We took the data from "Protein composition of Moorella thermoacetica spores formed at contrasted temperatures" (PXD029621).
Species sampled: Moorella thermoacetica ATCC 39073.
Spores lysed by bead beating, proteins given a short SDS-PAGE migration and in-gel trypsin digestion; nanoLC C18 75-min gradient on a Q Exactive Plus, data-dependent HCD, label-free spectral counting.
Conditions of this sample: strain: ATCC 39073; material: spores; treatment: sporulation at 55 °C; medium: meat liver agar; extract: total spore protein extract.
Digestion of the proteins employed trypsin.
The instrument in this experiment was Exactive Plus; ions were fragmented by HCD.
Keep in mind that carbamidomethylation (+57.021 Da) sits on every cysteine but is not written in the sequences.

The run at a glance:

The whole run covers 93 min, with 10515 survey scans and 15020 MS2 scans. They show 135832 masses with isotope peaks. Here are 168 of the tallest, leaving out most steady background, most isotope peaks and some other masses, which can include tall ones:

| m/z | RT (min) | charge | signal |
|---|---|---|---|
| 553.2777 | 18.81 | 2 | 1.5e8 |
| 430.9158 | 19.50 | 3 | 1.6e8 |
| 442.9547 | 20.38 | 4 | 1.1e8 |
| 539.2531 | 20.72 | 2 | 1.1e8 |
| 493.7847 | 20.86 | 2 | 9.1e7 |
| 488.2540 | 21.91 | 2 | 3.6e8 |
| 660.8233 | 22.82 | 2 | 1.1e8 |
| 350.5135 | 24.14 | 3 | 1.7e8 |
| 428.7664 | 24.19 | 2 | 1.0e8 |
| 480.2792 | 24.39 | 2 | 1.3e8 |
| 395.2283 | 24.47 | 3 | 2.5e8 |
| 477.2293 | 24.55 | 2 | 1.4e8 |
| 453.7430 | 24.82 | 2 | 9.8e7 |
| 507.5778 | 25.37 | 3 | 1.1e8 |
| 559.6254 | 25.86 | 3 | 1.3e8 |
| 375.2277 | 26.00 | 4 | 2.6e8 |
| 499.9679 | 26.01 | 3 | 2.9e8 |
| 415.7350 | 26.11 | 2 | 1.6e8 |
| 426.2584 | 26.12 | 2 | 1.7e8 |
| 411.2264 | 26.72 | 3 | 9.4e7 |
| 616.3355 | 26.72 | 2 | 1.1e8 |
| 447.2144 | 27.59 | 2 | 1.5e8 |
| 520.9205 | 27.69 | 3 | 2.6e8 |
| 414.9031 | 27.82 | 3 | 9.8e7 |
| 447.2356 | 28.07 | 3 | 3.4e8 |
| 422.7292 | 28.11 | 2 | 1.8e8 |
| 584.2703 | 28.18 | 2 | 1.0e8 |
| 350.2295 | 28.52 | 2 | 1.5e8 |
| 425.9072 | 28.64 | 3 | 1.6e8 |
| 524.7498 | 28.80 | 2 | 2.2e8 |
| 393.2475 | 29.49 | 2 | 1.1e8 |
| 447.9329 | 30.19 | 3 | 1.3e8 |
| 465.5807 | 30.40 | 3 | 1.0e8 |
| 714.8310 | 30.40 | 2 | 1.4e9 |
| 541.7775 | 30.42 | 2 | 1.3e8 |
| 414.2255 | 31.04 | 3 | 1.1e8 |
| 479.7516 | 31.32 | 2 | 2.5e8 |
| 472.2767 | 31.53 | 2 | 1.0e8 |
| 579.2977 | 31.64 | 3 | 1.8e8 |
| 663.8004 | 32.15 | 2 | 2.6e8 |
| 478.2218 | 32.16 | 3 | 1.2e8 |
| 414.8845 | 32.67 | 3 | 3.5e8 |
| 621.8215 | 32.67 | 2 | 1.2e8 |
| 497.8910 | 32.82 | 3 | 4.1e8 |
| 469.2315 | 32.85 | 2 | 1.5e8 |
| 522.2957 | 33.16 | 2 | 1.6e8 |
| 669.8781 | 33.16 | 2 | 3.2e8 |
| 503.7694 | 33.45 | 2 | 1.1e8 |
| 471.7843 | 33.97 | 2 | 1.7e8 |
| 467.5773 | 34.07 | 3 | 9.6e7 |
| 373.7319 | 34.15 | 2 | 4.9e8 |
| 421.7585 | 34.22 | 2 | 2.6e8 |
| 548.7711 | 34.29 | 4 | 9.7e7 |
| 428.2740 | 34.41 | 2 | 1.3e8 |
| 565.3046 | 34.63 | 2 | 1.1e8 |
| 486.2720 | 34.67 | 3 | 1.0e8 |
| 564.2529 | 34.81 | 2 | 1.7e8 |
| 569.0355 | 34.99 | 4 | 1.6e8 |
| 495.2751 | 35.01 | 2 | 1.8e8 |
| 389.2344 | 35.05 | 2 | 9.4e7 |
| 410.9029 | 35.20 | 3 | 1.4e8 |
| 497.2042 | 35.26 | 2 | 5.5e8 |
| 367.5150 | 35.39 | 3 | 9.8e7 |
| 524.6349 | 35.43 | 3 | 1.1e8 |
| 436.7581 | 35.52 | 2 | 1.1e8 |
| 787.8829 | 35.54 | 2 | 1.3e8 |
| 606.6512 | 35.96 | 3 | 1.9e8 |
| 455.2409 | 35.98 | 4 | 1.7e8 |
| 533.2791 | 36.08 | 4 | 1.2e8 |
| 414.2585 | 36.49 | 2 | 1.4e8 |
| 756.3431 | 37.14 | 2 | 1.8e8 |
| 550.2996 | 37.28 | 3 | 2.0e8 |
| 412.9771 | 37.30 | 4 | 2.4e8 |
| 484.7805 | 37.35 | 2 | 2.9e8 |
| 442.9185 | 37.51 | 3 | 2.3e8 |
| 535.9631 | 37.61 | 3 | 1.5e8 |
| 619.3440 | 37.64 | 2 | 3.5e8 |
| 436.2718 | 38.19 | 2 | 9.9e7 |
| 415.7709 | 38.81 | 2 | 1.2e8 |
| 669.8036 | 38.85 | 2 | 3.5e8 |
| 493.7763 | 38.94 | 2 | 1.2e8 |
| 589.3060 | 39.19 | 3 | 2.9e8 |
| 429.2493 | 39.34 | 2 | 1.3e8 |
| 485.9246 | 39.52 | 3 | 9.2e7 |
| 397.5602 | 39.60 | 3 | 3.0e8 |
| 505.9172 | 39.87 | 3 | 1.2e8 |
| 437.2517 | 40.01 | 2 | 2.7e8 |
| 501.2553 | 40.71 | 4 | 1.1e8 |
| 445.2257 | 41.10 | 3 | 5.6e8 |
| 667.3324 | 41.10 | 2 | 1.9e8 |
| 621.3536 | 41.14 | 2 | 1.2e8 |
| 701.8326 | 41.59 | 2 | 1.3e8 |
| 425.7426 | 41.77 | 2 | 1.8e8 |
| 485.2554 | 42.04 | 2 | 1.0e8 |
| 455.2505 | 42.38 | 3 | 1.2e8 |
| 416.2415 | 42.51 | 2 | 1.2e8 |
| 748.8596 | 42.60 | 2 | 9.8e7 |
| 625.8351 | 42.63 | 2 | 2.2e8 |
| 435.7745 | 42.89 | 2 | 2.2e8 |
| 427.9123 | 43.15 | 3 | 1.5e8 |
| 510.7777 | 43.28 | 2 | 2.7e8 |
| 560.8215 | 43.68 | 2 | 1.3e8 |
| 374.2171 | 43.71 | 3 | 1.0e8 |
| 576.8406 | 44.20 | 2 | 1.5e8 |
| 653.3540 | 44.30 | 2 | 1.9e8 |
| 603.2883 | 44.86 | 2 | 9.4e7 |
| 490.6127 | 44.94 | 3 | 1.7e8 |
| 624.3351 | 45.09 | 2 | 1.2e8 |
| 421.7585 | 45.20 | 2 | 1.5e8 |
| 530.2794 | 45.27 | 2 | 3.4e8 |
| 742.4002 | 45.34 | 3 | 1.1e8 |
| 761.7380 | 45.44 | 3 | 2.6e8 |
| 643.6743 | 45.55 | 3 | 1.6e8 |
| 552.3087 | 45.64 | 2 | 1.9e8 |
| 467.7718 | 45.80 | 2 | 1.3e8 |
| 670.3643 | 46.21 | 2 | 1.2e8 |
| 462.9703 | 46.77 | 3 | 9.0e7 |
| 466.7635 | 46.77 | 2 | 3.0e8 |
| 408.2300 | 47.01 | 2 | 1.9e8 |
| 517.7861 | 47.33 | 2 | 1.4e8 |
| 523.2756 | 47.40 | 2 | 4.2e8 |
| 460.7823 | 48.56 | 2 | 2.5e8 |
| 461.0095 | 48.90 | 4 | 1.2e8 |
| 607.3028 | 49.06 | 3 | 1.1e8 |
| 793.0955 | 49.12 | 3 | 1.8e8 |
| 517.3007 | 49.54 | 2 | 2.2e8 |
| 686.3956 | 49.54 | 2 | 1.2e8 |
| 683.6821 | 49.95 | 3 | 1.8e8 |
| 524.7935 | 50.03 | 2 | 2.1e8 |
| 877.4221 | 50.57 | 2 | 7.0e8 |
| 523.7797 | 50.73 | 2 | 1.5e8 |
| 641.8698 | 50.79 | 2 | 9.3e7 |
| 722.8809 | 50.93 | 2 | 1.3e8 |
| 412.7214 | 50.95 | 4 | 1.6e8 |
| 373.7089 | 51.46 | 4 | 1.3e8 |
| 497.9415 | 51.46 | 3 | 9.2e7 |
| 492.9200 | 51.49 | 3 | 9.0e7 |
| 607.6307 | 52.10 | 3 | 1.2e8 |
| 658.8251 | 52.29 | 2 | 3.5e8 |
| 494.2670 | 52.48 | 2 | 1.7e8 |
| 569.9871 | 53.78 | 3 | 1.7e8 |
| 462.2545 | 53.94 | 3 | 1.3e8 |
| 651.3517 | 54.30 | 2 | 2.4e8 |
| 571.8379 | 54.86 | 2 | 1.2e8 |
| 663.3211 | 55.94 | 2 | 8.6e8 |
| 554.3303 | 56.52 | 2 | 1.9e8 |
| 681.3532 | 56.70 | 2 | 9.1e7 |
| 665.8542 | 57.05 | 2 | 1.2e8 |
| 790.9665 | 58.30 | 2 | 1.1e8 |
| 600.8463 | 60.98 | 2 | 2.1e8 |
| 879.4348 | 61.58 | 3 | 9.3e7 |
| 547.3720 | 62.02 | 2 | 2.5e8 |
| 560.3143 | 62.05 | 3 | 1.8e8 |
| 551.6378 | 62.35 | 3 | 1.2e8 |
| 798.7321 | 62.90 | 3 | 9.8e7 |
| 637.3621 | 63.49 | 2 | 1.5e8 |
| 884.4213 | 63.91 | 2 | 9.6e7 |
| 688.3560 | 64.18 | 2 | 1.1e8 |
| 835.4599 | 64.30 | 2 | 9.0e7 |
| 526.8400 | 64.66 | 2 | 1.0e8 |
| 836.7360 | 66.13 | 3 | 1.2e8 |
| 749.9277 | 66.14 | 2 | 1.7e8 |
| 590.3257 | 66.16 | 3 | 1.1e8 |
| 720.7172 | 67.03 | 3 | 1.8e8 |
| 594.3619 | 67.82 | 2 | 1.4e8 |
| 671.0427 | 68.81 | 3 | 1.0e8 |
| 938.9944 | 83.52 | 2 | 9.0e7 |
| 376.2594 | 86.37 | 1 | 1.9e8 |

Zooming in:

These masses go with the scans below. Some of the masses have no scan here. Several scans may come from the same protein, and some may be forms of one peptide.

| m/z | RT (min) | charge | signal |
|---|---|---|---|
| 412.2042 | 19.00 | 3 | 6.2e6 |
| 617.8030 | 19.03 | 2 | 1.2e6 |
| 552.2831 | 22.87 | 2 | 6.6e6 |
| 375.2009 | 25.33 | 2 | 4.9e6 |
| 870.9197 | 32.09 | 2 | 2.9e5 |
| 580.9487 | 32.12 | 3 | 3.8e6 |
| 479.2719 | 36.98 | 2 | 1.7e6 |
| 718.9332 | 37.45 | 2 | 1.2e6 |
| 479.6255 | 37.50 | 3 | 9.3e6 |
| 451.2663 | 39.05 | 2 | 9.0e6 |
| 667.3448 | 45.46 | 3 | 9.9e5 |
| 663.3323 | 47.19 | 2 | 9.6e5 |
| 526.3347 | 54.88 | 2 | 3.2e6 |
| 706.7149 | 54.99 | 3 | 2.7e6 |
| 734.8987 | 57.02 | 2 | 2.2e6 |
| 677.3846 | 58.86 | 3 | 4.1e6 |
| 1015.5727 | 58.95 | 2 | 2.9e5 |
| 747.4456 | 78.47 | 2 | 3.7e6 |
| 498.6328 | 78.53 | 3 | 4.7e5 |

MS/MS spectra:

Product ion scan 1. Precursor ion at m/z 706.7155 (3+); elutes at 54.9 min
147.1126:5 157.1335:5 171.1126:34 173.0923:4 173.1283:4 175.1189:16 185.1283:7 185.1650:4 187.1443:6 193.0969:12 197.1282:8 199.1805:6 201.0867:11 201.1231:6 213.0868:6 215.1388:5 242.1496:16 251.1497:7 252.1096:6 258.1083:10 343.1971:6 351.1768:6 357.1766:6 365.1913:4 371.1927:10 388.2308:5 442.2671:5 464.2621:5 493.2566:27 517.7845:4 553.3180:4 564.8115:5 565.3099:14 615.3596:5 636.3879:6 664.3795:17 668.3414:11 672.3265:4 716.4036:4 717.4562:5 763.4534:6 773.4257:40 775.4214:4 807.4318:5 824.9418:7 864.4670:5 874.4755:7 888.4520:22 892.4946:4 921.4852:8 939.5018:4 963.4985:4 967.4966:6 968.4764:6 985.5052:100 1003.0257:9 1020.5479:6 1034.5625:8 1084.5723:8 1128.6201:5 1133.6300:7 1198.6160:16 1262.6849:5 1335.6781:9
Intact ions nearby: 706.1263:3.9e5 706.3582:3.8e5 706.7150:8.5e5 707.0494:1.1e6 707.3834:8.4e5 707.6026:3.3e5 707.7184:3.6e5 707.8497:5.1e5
Best match: LGAEVSLLHNVPDGTNINVR
Certainty: 99%
Other possibilities: none
From: Phosphoglucosamine mutase (glmM, Q2RGA6)
Peak identities:
m/z 171.1126: b2
m/z 173.0923: internal-AE-CO
m/z 173.1283: internal-SL-CO
m/z 175.1189: y1
m/z 197.1282: internal-VP
m/z 201.0867: internal-AE
m/z 201.1231: internal-SL
m/z 213.0868: internal-PD
m/z 242.1496: b3
m/z 251.1497: internal-LH
m/z 252.1096: internal-HN
m/z 258.1083: internal-GAE
m/z 343.1971: a4
m/z 351.1768: internal-HNV
m/z 357.1766: internal-GAEV
m/z 365.1913: internal-LHN
m/z 371.1927: b4
m/z 388.2308: y3
m/z 464.2621: internal-LHNV
m/z 493.2566: y9^2
m/z 517.7845: b10^2
m/z 615.3596: y5
m/z 668.3414: y12^2
m/z 716.4036: y6
m/z 773.4257: y7
m/z 824.9418: y15^2
m/z 874.4755: y16^2
m/z 888.4520: y8
m/z 963.4985: b19-H2O^2
m/z 967.4966: y9-H2O
m/z 968.4764: y9-NH3
m/z 985.5052: y9
m/z 1003.0257: y19^2
m/z 1034.5625: b10
m/z 1084.5723: y10
m/z 1133.6300: b11
m/z 1198.6160: y11
m/z 1335.6781: y12

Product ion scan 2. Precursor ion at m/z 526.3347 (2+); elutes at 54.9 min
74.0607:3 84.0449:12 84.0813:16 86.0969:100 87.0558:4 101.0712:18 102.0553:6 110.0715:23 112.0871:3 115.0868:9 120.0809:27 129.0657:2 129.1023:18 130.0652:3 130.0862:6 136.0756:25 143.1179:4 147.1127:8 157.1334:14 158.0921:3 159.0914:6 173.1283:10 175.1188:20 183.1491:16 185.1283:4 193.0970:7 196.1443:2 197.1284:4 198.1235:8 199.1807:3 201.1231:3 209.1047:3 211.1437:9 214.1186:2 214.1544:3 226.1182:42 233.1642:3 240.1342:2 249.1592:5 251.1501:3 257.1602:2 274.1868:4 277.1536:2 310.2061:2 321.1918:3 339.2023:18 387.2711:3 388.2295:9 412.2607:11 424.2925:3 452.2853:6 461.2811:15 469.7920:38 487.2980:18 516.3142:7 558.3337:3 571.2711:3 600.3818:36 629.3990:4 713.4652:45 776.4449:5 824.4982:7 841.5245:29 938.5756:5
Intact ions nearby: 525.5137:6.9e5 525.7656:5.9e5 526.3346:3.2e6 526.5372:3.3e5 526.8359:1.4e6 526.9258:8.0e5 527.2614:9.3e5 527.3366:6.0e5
Best match: LPQILVNVR
Certainty: 99%
Other possibilities: none
From: Phosphoglucosamine mutase (glmM, Q2RGA6)
Peak identities:
m/z 84.0449: imm. Q-NH3
m/z 86.0969: imm. L/I
m/z 87.0558: imm. N
m/z 101.0712: imm. Q
m/z 112.0871: imm. R-NH3
m/z 158.0921: y1-NH3
m/z 175.1188: y1
m/z 183.1491: a2
m/z 198.1235: internal-PQ-CO
m/z 211.1437: b2
m/z 214.1186: internal-VN
m/z 226.1182: internal-PQ
m/z 257.1602: y2-NH3
m/z 274.1868: y2
m/z 321.1918: b3-H2O
m/z 339.2023: b3
m/z 388.2295: y3
m/z 424.2925: a4
m/z 452.2853: b4
m/z 461.2811: y8-NH3^2
m/z 469.7920: y8^2
m/z 487.2980: y4
m/z 600.3818: y5
m/z 713.4652: y6
m/z 824.4982: y7-NH3
m/z 841.5245: y7
m/z 938.5756: y8

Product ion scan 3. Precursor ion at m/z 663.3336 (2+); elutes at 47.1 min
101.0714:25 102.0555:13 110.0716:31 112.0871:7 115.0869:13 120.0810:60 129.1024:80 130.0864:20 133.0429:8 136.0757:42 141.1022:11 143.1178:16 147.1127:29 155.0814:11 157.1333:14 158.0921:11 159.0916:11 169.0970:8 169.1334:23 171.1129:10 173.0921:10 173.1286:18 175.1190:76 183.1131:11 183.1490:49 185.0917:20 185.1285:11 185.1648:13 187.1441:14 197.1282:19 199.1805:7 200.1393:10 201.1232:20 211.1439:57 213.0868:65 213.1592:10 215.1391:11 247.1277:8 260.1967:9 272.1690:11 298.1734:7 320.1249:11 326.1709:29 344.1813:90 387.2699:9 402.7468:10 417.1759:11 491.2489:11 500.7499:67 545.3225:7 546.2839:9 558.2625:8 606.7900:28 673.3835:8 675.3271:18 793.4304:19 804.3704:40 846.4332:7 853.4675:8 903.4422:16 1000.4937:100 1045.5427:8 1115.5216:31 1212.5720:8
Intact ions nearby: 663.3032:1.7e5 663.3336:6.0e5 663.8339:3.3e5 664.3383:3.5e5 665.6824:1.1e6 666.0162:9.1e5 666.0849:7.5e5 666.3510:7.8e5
Best match: LPDPVEEEIER
Certainty: 99%
Other possibilities: none
From: Phosphoglucosamine mutase (glmM, Q2RGA6)
Peak identities:
m/z 102.0555: imm. E
m/z 112.0871: imm. R-NH3
m/z 158.0921: y1-NH3
m/z 175.1190: y1
m/z 183.1490: a2
m/z 211.1439: b2
m/z 298.1734: a3
m/z 326.1709: b3
m/z 500.7499: y8^2
m/z 546.2839: y4
m/z 558.2625: y9^2
m/z 606.7900: y10^2
m/z 675.3271: y5
m/z 804.3704: y6
m/z 903.4422: y7
m/z 1000.4937: y8
m/z 1115.5216: y9
m/z 1212.5720: y10

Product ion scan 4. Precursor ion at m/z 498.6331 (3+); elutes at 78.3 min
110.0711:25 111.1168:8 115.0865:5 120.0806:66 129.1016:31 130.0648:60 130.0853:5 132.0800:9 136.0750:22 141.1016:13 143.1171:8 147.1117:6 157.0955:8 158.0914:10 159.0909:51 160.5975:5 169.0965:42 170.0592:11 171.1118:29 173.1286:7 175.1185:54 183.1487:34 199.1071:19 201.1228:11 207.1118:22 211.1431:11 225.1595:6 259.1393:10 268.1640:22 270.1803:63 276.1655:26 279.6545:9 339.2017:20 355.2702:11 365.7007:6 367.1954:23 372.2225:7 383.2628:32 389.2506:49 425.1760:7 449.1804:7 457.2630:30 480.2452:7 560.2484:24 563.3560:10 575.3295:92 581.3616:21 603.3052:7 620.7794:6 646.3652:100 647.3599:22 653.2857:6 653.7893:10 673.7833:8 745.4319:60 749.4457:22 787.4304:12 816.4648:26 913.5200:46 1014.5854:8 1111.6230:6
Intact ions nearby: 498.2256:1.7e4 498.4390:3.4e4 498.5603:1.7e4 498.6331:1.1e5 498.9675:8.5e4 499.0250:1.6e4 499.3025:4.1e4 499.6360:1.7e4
Best match: VGIIPTPAVAWLTR
Certainty: 99%
Other possibilities: none
From: Phosphoglucosamine mutase (glmM, Q2RGA6)
Peak identities:
m/z 129.1016: a2
m/z 141.1016: internal-PA-CO
m/z 143.1171: internal-GI-CO
m/z 157.0955: b2
m/z 158.0914: y1-NH3
m/z 159.0909: imm. W
m/z 169.0965: internal-PA
m/z 171.1118: internal-GI
m/z 175.1185: y1
m/z 183.1487: internal-IP-CO
m/z 199.1071: internal-PT
m/z 211.1431: internal-IP
m/z 259.1393: y2-NH3
m/z 268.1640: internal-PAV
m/z 270.1803: b3
m/z 276.1655: y2
m/z 279.6545: y4-NH3^2
m/z 339.2017: internal-PAVA
m/z 355.2702: a4
m/z 367.1954: internal-PTPA
m/z 372.2225: y3-NH3
m/z 383.2628: b4
m/z 389.2506: y3
m/z 457.2630: y8^2
m/z 563.3560: b6-H2O
m/z 575.3295: y4
m/z 581.3616: b6
m/z 646.3652: y5
m/z 745.4319: y6
m/z 749.4457: b8
m/z 816.4648: y7
m/z 913.5200: y8
m/z 1111.6230: y10

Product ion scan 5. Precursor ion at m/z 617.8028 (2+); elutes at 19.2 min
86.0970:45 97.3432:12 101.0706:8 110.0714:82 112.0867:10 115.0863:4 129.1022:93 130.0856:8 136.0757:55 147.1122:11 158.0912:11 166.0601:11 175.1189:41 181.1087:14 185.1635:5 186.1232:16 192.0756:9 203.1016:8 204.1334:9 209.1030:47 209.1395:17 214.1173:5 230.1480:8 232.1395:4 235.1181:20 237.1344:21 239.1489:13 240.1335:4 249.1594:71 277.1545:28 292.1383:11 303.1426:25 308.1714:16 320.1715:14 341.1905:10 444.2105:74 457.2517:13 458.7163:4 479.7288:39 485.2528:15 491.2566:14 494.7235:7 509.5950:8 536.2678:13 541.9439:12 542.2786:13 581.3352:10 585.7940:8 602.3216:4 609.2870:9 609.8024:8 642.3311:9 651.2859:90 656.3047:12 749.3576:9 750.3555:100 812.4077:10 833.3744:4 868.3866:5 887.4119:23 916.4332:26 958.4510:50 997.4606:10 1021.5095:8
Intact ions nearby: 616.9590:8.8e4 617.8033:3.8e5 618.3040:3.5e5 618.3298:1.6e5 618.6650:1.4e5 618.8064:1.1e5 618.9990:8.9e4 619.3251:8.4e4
Best match: YIAHVCSTAGR
Certainty: 99%
Other possibilities: none
From: Phosphoglucosamine mutase (glmM, Q2RGA6)
Peak identities:
m/z 86.0970: imm. L/I
m/z 110.0714: imm. H
m/z 112.0867: imm. R-NH3
m/z 136.0757: imm. Y
m/z 158.0912: y1-NH3
m/z 175.1189: y1
m/z 181.1087: internal-AH-CO
m/z 209.1030: internal-AH
m/z 209.1395: internal-HV-CO
m/z 232.1395: y2
m/z 237.1344: internal-HV
m/z 249.1594: a2
m/z 277.1545: b2
m/z 308.1714: internal-AHV
m/z 444.2105: y8^2
m/z 457.2517: a4
m/z 479.7288: y9^2
m/z 485.2528: b4
m/z 491.2566: y5
m/z 536.2678: y10^2
m/z 609.2870: precursor-NH3^2
m/z 651.2859: y6
m/z 750.3555: y7
m/z 887.4119: y8
m/z 958.4510: y9

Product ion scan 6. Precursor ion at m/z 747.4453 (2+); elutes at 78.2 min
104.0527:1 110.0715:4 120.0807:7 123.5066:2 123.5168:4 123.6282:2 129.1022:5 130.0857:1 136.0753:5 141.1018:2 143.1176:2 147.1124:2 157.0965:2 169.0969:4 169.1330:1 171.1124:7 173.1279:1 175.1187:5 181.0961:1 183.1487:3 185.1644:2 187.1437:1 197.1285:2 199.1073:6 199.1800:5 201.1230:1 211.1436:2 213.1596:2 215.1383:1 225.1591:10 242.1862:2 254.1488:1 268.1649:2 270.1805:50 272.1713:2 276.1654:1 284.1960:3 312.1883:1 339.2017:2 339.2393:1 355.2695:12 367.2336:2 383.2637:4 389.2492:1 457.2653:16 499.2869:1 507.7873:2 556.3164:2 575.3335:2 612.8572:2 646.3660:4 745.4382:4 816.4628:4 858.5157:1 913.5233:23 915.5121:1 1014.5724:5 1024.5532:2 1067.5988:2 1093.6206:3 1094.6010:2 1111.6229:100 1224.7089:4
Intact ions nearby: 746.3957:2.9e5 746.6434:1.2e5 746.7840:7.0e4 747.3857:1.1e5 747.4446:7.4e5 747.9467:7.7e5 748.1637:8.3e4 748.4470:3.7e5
Same neutral mass as scan 4, at another charge and at about the same time. The peaks in common include scan 4's y3, y4, y5, y6, y7, y8, y8^2 and y10.
Best match: VGIIPTPAVAWLTR
Certainty: 99%
Other possibilities: none
From: Phosphoglucosamine mutase (glmM, Q2RGA6)
Peak identities:
m/z 129.1022: a2
m/z 141.1018: internal-PA-CO
m/z 143.1176: internal-GI-CO
m/z 157.0965: b2
m/z 169.0969: internal-PA
m/z 171.1124: internal-GI
m/z 175.1187: y1
m/z 181.0961: internal-PT-H2O
m/z 183.1487: internal-IP-CO
m/z 187.1437: internal-LT-CO
m/z 197.1285: internal-LT-H2O
m/z 199.1073: internal-PT
m/z 211.1436: internal-IP
m/z 215.1383: internal-LT
m/z 242.1862: a3
m/z 268.1649: internal-PAV
m/z 270.1805: b3
m/z 276.1654: y2
m/z 284.1960: internal-GII
m/z 312.1883: internal-IPT
m/z 339.2017: internal-PAVA
m/z 355.2695: a4
m/z 383.2637: b4
m/z 389.2492: y3
m/z 457.2653: y8^2
m/z 507.7873: y9^2
m/z 556.3164: y10^2
m/z 575.3335: y4
m/z 612.8572: y11^2
m/z 646.3660: y5
m/z 745.4382: y6
m/z 816.4628: y7
m/z 913.5233: y8
m/z 1014.5724: y9
m/z 1093.6206: y10-H2O
m/z 1094.6010: y10-NH3
m/z 1111.6229: y10
m/z 1224.7089: y11

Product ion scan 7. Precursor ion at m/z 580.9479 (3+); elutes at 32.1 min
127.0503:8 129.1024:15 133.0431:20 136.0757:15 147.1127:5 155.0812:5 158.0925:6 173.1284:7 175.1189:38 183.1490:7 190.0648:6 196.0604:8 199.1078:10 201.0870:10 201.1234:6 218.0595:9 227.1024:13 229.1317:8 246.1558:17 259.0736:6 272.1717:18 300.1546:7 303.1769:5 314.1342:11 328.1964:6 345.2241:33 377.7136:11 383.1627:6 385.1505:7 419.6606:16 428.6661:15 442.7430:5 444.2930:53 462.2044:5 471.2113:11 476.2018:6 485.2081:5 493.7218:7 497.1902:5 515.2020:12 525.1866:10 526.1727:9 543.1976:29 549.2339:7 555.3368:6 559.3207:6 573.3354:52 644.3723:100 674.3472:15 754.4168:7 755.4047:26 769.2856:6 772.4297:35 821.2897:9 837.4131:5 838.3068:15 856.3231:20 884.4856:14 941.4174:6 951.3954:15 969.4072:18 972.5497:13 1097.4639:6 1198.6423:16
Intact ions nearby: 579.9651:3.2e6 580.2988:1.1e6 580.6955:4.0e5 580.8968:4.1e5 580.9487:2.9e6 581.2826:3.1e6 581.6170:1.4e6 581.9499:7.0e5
Best match: CGSTHPESLQAEVVAR
Certainty: 99%
Other possibilities: none
From: Phosphoglucosamine mutase (glmM, Q2RGA6)
Peak identities:
m/z 133.0431: a1
m/z 158.0925: y1-NH3
m/z 173.1284: internal-SL-CO
m/z 175.1189: y1
m/z 190.0648: a2
m/z 199.1078: internal-PE-CO
m/z 201.0870: internal-AE
m/z 201.1234: internal-SL
m/z 218.0595: b2
m/z 227.1024: internal-PE
m/z 229.1317: y2-NH3
m/z 246.1558: y2
m/z 300.1546: internal-AEV
m/z 314.1342: internal-PES
m/z 328.1964: y3-NH3
m/z 345.2241: y3
m/z 377.7136: y7-H2O^2
m/z 385.1505: b7^2
m/z 419.6606: b8-H2O^2
m/z 428.6661: b8^2
m/z 444.2930: y4
m/z 476.2018: b9-H2O^2
m/z 485.2081: b9^2
m/z 515.2020: a5
m/z 525.1866: b5-H2O
m/z 543.1976: b5
m/z 549.2339: b10^2
m/z 573.3354: y5
m/z 644.3723: y6
m/z 754.4168: y7-H2O
m/z 755.4047: y7-NH3
m/z 769.2856: b7
m/z 772.4297: y7
m/z 838.3068: b8-H2O
m/z 856.3231: b8
m/z 941.4174: a9
m/z 951.3954: b9-H2O
m/z 969.4072: b9
m/z 972.5497: y9
m/z 1097.4639: b10
m/z 1198.6423: y11

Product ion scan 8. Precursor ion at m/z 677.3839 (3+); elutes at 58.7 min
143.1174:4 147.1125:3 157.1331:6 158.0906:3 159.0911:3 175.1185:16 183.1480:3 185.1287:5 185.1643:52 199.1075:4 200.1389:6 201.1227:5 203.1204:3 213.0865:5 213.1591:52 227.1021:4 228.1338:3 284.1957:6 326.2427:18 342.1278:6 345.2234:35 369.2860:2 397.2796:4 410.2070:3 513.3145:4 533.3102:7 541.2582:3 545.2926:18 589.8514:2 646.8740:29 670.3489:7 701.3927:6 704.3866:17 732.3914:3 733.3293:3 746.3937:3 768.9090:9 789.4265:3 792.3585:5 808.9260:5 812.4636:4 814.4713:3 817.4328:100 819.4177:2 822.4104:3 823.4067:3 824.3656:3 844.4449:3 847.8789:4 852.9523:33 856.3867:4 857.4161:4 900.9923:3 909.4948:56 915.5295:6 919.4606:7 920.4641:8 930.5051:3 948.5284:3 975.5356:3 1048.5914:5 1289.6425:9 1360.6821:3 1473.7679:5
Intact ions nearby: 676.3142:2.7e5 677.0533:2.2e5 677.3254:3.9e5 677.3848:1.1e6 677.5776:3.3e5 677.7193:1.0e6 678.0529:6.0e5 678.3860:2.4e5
Best match: LVLAPEDNLPRPVGVDLGR
Certainty: 99%
Other possibilities: none
From: Phosphoglucosamine mutase (glmM, Q2RGA6)
Peak identities:
m/z 157.1331: internal-LA-CO
m/z 158.0906: y1-NH3
m/z 175.1185: y1
m/z 185.1287: internal-LA
m/z 185.1643: a2
m/z 199.1075: internal-PE-CO
m/z 200.1389: internal-NL-CO
m/z 213.1591: b2
m/z 227.1021: internal-PE
m/z 228.1338: internal-NL
m/z 284.1957: internal-VLA
m/z 326.2427: b3
m/z 342.1278: internal-PED
m/z 345.2234: y3
m/z 369.2860: a4
m/z 397.2796: b4
m/z 533.3102: y10^2
m/z 589.8514: y11^2
m/z 646.8740: y12^2
m/z 704.3866: y13^2
m/z 768.9090: y14^2
m/z 808.9260: y15-NH3^2
m/z 812.4636: y8
m/z 817.4328: y15^2
m/z 844.4449: y16-NH3^2
m/z 852.9523: y16^2
m/z 909.4948: y17^2
m/z 1048.5914: y10-NH3

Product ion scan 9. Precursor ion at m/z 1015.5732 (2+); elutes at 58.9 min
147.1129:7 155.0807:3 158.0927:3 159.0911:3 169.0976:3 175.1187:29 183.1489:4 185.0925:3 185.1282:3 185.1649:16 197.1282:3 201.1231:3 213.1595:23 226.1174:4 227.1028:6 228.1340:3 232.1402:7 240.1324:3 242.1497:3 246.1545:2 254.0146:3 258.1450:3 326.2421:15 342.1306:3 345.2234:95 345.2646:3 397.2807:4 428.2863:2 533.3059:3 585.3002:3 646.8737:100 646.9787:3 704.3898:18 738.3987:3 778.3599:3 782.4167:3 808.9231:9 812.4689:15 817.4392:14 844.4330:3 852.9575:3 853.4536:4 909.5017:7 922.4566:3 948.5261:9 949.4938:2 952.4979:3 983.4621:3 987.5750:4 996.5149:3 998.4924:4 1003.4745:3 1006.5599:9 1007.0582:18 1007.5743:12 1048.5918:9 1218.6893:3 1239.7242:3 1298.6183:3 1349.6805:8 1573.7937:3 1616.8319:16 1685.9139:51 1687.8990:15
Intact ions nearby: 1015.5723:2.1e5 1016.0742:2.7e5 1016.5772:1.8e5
Same neutral mass as scan 8, in a different charge state and at about the same time. Recurring here: that scan's y3, y8, y10^2, y12^2, y13^2, y15^2, y16^2 and y17^2.
Best match: LVLAPEDNLPRPVGVDLGR
Certainty: 99%
Other possibilities: none
From: Phosphoglucosamine mutase (glmM, Q2RGA6)
Peak identities:
m/z 158.0927: y1-NH3
m/z 169.0976: internal-AP
m/z 175.1187: y1
m/z 185.1282: internal-LA
m/z 185.1649: a2
m/z 197.1282: internal-PV
m/z 213.1595: b2
m/z 227.1028: internal-PE
m/z 228.1340: internal-NL
m/z 232.1402: y2
m/z 326.2421: b3
m/z 342.1306: internal-PED
m/z 345.2234: y3
m/z 397.2807: b4
m/z 533.3059: y10^2
m/z 646.8737: y12^2
m/z 704.3898: y13^2
m/z 738.3987: b7
m/z 808.9231: y15-NH3^2
m/z 812.4689: y8
m/z 817.4392: y15^2
m/z 844.4330: y16-NH3^2
m/z 852.9575: y16^2
m/z 853.4536: y16^2 isotope
m/z 909.5017: y17^2
m/z 1006.5599: precursor-H2O^2
m/z 1007.0582: precursor-NH3^2
m/z 1048.5918: y10-NH3
m/z 1218.6893: b11
m/z 1616.8319: y15-NH3
m/z 1685.9139: b16
m/z 1687.8990: y16-NH3

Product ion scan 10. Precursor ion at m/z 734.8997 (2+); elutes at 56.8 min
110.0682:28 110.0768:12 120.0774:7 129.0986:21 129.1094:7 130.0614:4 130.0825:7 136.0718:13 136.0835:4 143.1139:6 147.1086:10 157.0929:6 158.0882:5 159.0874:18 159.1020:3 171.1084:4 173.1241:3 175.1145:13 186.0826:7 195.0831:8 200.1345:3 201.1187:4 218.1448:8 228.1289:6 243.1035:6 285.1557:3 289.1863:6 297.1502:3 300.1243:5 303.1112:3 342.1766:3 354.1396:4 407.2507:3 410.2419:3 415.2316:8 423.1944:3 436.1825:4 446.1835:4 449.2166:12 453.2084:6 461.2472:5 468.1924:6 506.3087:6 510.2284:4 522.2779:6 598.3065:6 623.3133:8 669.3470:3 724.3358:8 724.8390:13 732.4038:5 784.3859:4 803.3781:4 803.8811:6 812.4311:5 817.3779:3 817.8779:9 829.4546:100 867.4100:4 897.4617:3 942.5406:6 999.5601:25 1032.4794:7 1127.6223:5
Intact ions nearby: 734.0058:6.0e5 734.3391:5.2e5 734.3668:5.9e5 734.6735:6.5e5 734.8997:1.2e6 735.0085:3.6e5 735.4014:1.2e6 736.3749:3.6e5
Best match: GVANQGLPPELAFR
Certainty: 90%
Other possibilities: none
From: Phosphoglucosamine mutase (glmM, Q2RGA6)
Peak identities:
m/z 285.1557: internal-VAN
m/z 342.1766: b4
m/z 415.2316: y7^2
m/z 453.2084: b5-NH3
m/z 506.3087: y4
m/z 510.2284: b6-NH3
m/z 623.3133: b7-NH3
m/z 732.4038: y6
m/z 812.4311: y7-NH3
m/z 829.4546: y7
m/z 942.5406: y8
m/z 999.5601: y9
m/z 1127.6223: y10

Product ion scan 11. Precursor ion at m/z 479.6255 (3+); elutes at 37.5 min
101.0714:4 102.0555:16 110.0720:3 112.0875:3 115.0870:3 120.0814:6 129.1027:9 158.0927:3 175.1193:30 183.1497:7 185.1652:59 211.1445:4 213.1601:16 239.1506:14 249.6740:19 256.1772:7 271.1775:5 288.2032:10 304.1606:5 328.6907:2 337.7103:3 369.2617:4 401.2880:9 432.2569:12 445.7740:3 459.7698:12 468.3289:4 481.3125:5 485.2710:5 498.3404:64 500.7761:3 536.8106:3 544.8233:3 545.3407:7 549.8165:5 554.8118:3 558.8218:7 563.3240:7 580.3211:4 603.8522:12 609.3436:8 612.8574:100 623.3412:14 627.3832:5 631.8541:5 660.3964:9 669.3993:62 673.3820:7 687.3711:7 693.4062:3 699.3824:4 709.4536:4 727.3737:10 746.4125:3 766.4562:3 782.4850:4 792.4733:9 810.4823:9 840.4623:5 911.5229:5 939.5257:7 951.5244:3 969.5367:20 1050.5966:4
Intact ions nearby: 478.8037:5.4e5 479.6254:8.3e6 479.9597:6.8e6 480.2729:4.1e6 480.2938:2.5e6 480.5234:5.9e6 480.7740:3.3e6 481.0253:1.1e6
Best match: VLVRPSGTEPIIR
Certainty: 99%
Other possibilities: none
From: Phosphoglucosamine mutase (glmM, Q2RGA6)
Peak identities:
m/z 102.0555: imm. E
m/z 112.0875: imm. R-NH3
m/z 158.0927: y1-NH3
m/z 175.1193: y1
m/z 183.1497: internal-PI-CO
m/z 185.1652: a2
m/z 211.1445: internal-PI
m/z 213.1601: b2
m/z 249.6740: y4^2
m/z 256.1772: internal-VR
m/z 271.1775: y2-NH3
m/z 288.2032: y2
m/z 369.2617: internal-LVR
m/z 401.2880: y3
m/z 468.3289: b4
m/z 481.3125: y4-NH3
m/z 485.2710: y9^2
m/z 498.3404: y4
m/z 554.8118: y10-NH3^2
m/z 563.3240: y10^2
m/z 603.8522: y11-H2O^2
m/z 612.8574: y11^2
m/z 627.3832: y5
m/z 660.3964: y12-H2O^2
m/z 669.3993: y12^2
m/z 782.4850: a8
m/z 792.4733: b8-H2O
m/z 810.4823: b8
m/z 939.5257: b9
m/z 951.5244: y9-H2O
m/z 969.5367: y9

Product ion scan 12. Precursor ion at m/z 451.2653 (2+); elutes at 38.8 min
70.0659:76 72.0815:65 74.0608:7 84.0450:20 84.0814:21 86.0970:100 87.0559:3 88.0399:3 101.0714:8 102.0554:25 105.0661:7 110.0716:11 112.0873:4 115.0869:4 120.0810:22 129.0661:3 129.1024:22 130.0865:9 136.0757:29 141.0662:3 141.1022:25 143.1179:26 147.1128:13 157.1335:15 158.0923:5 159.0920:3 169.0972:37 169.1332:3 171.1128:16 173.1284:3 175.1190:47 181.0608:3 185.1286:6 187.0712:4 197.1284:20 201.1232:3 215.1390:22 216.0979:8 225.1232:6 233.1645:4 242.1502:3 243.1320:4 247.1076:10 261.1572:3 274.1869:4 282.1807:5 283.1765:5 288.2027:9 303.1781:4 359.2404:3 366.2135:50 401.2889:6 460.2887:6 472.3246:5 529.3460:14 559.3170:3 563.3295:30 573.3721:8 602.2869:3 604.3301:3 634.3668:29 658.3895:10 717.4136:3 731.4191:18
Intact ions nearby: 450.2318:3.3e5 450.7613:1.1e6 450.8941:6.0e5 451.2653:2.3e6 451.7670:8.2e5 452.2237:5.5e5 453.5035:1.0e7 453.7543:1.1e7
Best match: VAPAIFQR
Certainty: 98%
Other possibilities: none
From: Phosphoglucosamine mutase (glmM, Q2RGA6)
Peak identities:
m/z 70.0659: imm. P
m/z 72.0815: imm. V
m/z 84.0450: imm. Q-NH3
m/z 86.0970: imm. L/I
m/z 101.0714: imm. Q
m/z 112.0873: imm. R-NH3
m/z 120.0810: imm. F
m/z 141.1022: internal-AP-CO
m/z 143.1179: a2
m/z 157.1335: internal-AI-CO
m/z 158.0923: y1-NH3
m/z 169.0972: internal-AP
m/z 171.1128: b2
m/z 175.1190: y1
m/z 185.1286: internal-AI
m/z 233.1645: internal-IF-CO
m/z 261.1572: internal-IF
m/z 282.1807: internal-PAI
m/z 303.1781: y2
m/z 366.2135: y6^2
m/z 563.3295: y4
m/z 634.3668: y5
m/z 731.4191: y6

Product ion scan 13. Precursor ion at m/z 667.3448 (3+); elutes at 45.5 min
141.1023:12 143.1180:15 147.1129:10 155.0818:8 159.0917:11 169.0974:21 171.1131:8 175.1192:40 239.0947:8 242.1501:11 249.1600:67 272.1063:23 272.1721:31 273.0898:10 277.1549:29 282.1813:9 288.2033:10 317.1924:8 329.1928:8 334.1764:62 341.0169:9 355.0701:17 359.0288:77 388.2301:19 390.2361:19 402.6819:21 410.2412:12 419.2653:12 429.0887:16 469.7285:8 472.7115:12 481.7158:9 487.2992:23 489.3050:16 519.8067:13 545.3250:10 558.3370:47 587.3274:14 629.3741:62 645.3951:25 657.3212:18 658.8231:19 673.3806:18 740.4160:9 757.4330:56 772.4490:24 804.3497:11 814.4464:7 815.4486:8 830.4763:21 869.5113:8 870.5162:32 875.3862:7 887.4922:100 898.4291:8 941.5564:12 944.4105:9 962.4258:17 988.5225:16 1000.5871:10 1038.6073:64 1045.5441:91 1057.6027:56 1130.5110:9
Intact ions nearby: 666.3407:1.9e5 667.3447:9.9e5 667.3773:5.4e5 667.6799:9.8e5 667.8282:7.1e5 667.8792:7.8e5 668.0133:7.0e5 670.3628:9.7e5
Best match: VGDKDAAM[+15.9949]ASPALQAAVAAAR
Certainty: 99%
Other possibilities: none
From: Phosphoglucosamine mutase (glmM, Q2RGA6)
Peak identities:
m/z 175.1192: y1
m/z 242.1501: internal-AAV
m/z 282.1813: internal-PAL
m/z 317.1924: y3
m/z 388.2301: y4
m/z 402.6819: b8^2
m/z 410.2412: internal-PALQ
m/z 472.7115: b10-H2O^2
m/z 481.7158: b10^2
m/z 487.2992: y5
m/z 519.8067: y11^2
m/z 558.3370: y6
m/z 629.3741: y7
m/z 657.3212: b7
m/z 757.4330: y8
m/z 804.3497: b8
m/z 870.5162: y9
m/z 875.3862: b9
m/z 898.4291: b10-CH4SO
m/z 941.5564: y10
m/z 944.4105: b10-H2O
m/z 962.4258: b10
m/z 1038.6073: y11
m/z 1130.5110: b12

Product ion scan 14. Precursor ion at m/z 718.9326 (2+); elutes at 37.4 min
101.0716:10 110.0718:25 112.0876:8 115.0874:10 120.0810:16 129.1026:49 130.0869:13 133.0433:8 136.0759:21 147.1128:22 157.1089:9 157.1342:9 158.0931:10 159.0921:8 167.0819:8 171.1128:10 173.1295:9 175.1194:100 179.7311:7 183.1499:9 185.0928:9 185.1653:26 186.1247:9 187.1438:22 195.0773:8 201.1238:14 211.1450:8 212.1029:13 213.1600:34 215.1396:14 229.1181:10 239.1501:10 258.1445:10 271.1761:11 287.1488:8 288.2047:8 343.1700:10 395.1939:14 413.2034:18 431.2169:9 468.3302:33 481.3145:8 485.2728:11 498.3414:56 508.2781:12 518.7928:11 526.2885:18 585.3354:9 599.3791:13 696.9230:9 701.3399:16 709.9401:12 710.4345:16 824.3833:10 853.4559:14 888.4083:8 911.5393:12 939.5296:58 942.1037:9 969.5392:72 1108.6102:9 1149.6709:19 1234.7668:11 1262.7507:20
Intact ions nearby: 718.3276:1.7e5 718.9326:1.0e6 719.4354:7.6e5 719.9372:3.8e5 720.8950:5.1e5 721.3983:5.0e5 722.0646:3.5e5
The same neutral mass as scan 11, in a different charge state and at about the same time. Recurring here: scan 11's b2, b4, b9, y1, y2, y4, y9 and y9^2.
Best match: VLVRPSGTEPIIR
Certainty: 99%
Other possibilities: none
From: Phosphoglucosamine mutase (glmM, Q2RGA6)
Peak identities:
m/z 112.0876: imm. R-NH3
m/z 157.1089: y1-H2O
m/z 158.0931: y1-NH3
m/z 167.0819: internal-PS-H2O
m/z 175.1194: y1
m/z 183.1499: internal-PI-CO
m/z 185.0928: internal-PS
m/z 185.1653: a2
m/z 211.1450: internal-PI
m/z 213.1600: b2
m/z 271.1761: y2-NH3
m/z 288.2047: y2
m/z 468.3302: b4
m/z 481.3145: y4-NH3
m/z 485.2728: y9^2
m/z 498.3414: y4
m/z 518.7928: b10^2
m/z 911.5393: a9
m/z 939.5296: b9
m/z 969.5392: y9
m/z 1108.6102: y10-NH3
m/z 1149.6709: b11
m/z 1262.7507: b12

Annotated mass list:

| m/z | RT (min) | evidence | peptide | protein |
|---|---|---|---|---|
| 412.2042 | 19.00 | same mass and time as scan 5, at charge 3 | YIAHVCSTAGR | glmM |
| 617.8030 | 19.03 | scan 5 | YIAHVCSTAGR | glmM |
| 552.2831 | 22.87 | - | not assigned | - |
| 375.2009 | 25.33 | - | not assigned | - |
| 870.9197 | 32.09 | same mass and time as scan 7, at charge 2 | CGSTHPESLQAEVVAR | glmM |
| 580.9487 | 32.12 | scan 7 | CGSTHPESLQAEVVAR | glmM |
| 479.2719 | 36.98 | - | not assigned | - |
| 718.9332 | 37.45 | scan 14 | VLVRPSGTEPIIR | glmM |
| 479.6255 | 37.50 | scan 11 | VLVRPSGTEPIIR | glmM |
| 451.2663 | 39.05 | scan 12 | VAPAIFQR | glmM |
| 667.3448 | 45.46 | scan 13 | VGDKDAAM[+15.9949]ASPALQAAVAAAR | glmM |
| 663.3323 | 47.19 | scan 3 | LPDPVEEEIER | glmM |
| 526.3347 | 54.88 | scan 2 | LPQILVNVR | glmM |
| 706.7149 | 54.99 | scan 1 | LGAEVSLLHNVPDGTNINVR | glmM |
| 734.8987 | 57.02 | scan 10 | GVANQGLPPELAFR | glmM |
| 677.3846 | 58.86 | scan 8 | LVLAPEDNLPRPVGVDLGR | glmM |
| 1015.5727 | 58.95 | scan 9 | LVLAPEDNLPRPVGVDLGR | glmM |
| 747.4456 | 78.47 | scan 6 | VGIIPTPAVAWLTR | glmM |
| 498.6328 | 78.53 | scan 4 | VGIIPTPAVAWLTR | glmM |

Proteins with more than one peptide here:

- Scans 1, 2, 3, 4, 5, 6, 7, 8, 9, 10, 11, 12, 13 and 14: 11 peptides of Phosphoglucosamine mutase (glmM, Q2RGA6). These scans cover residues 12-25, 74-87, 119-148, 159-169, 188-231, 369-398 and 407-419 of its 444 residues.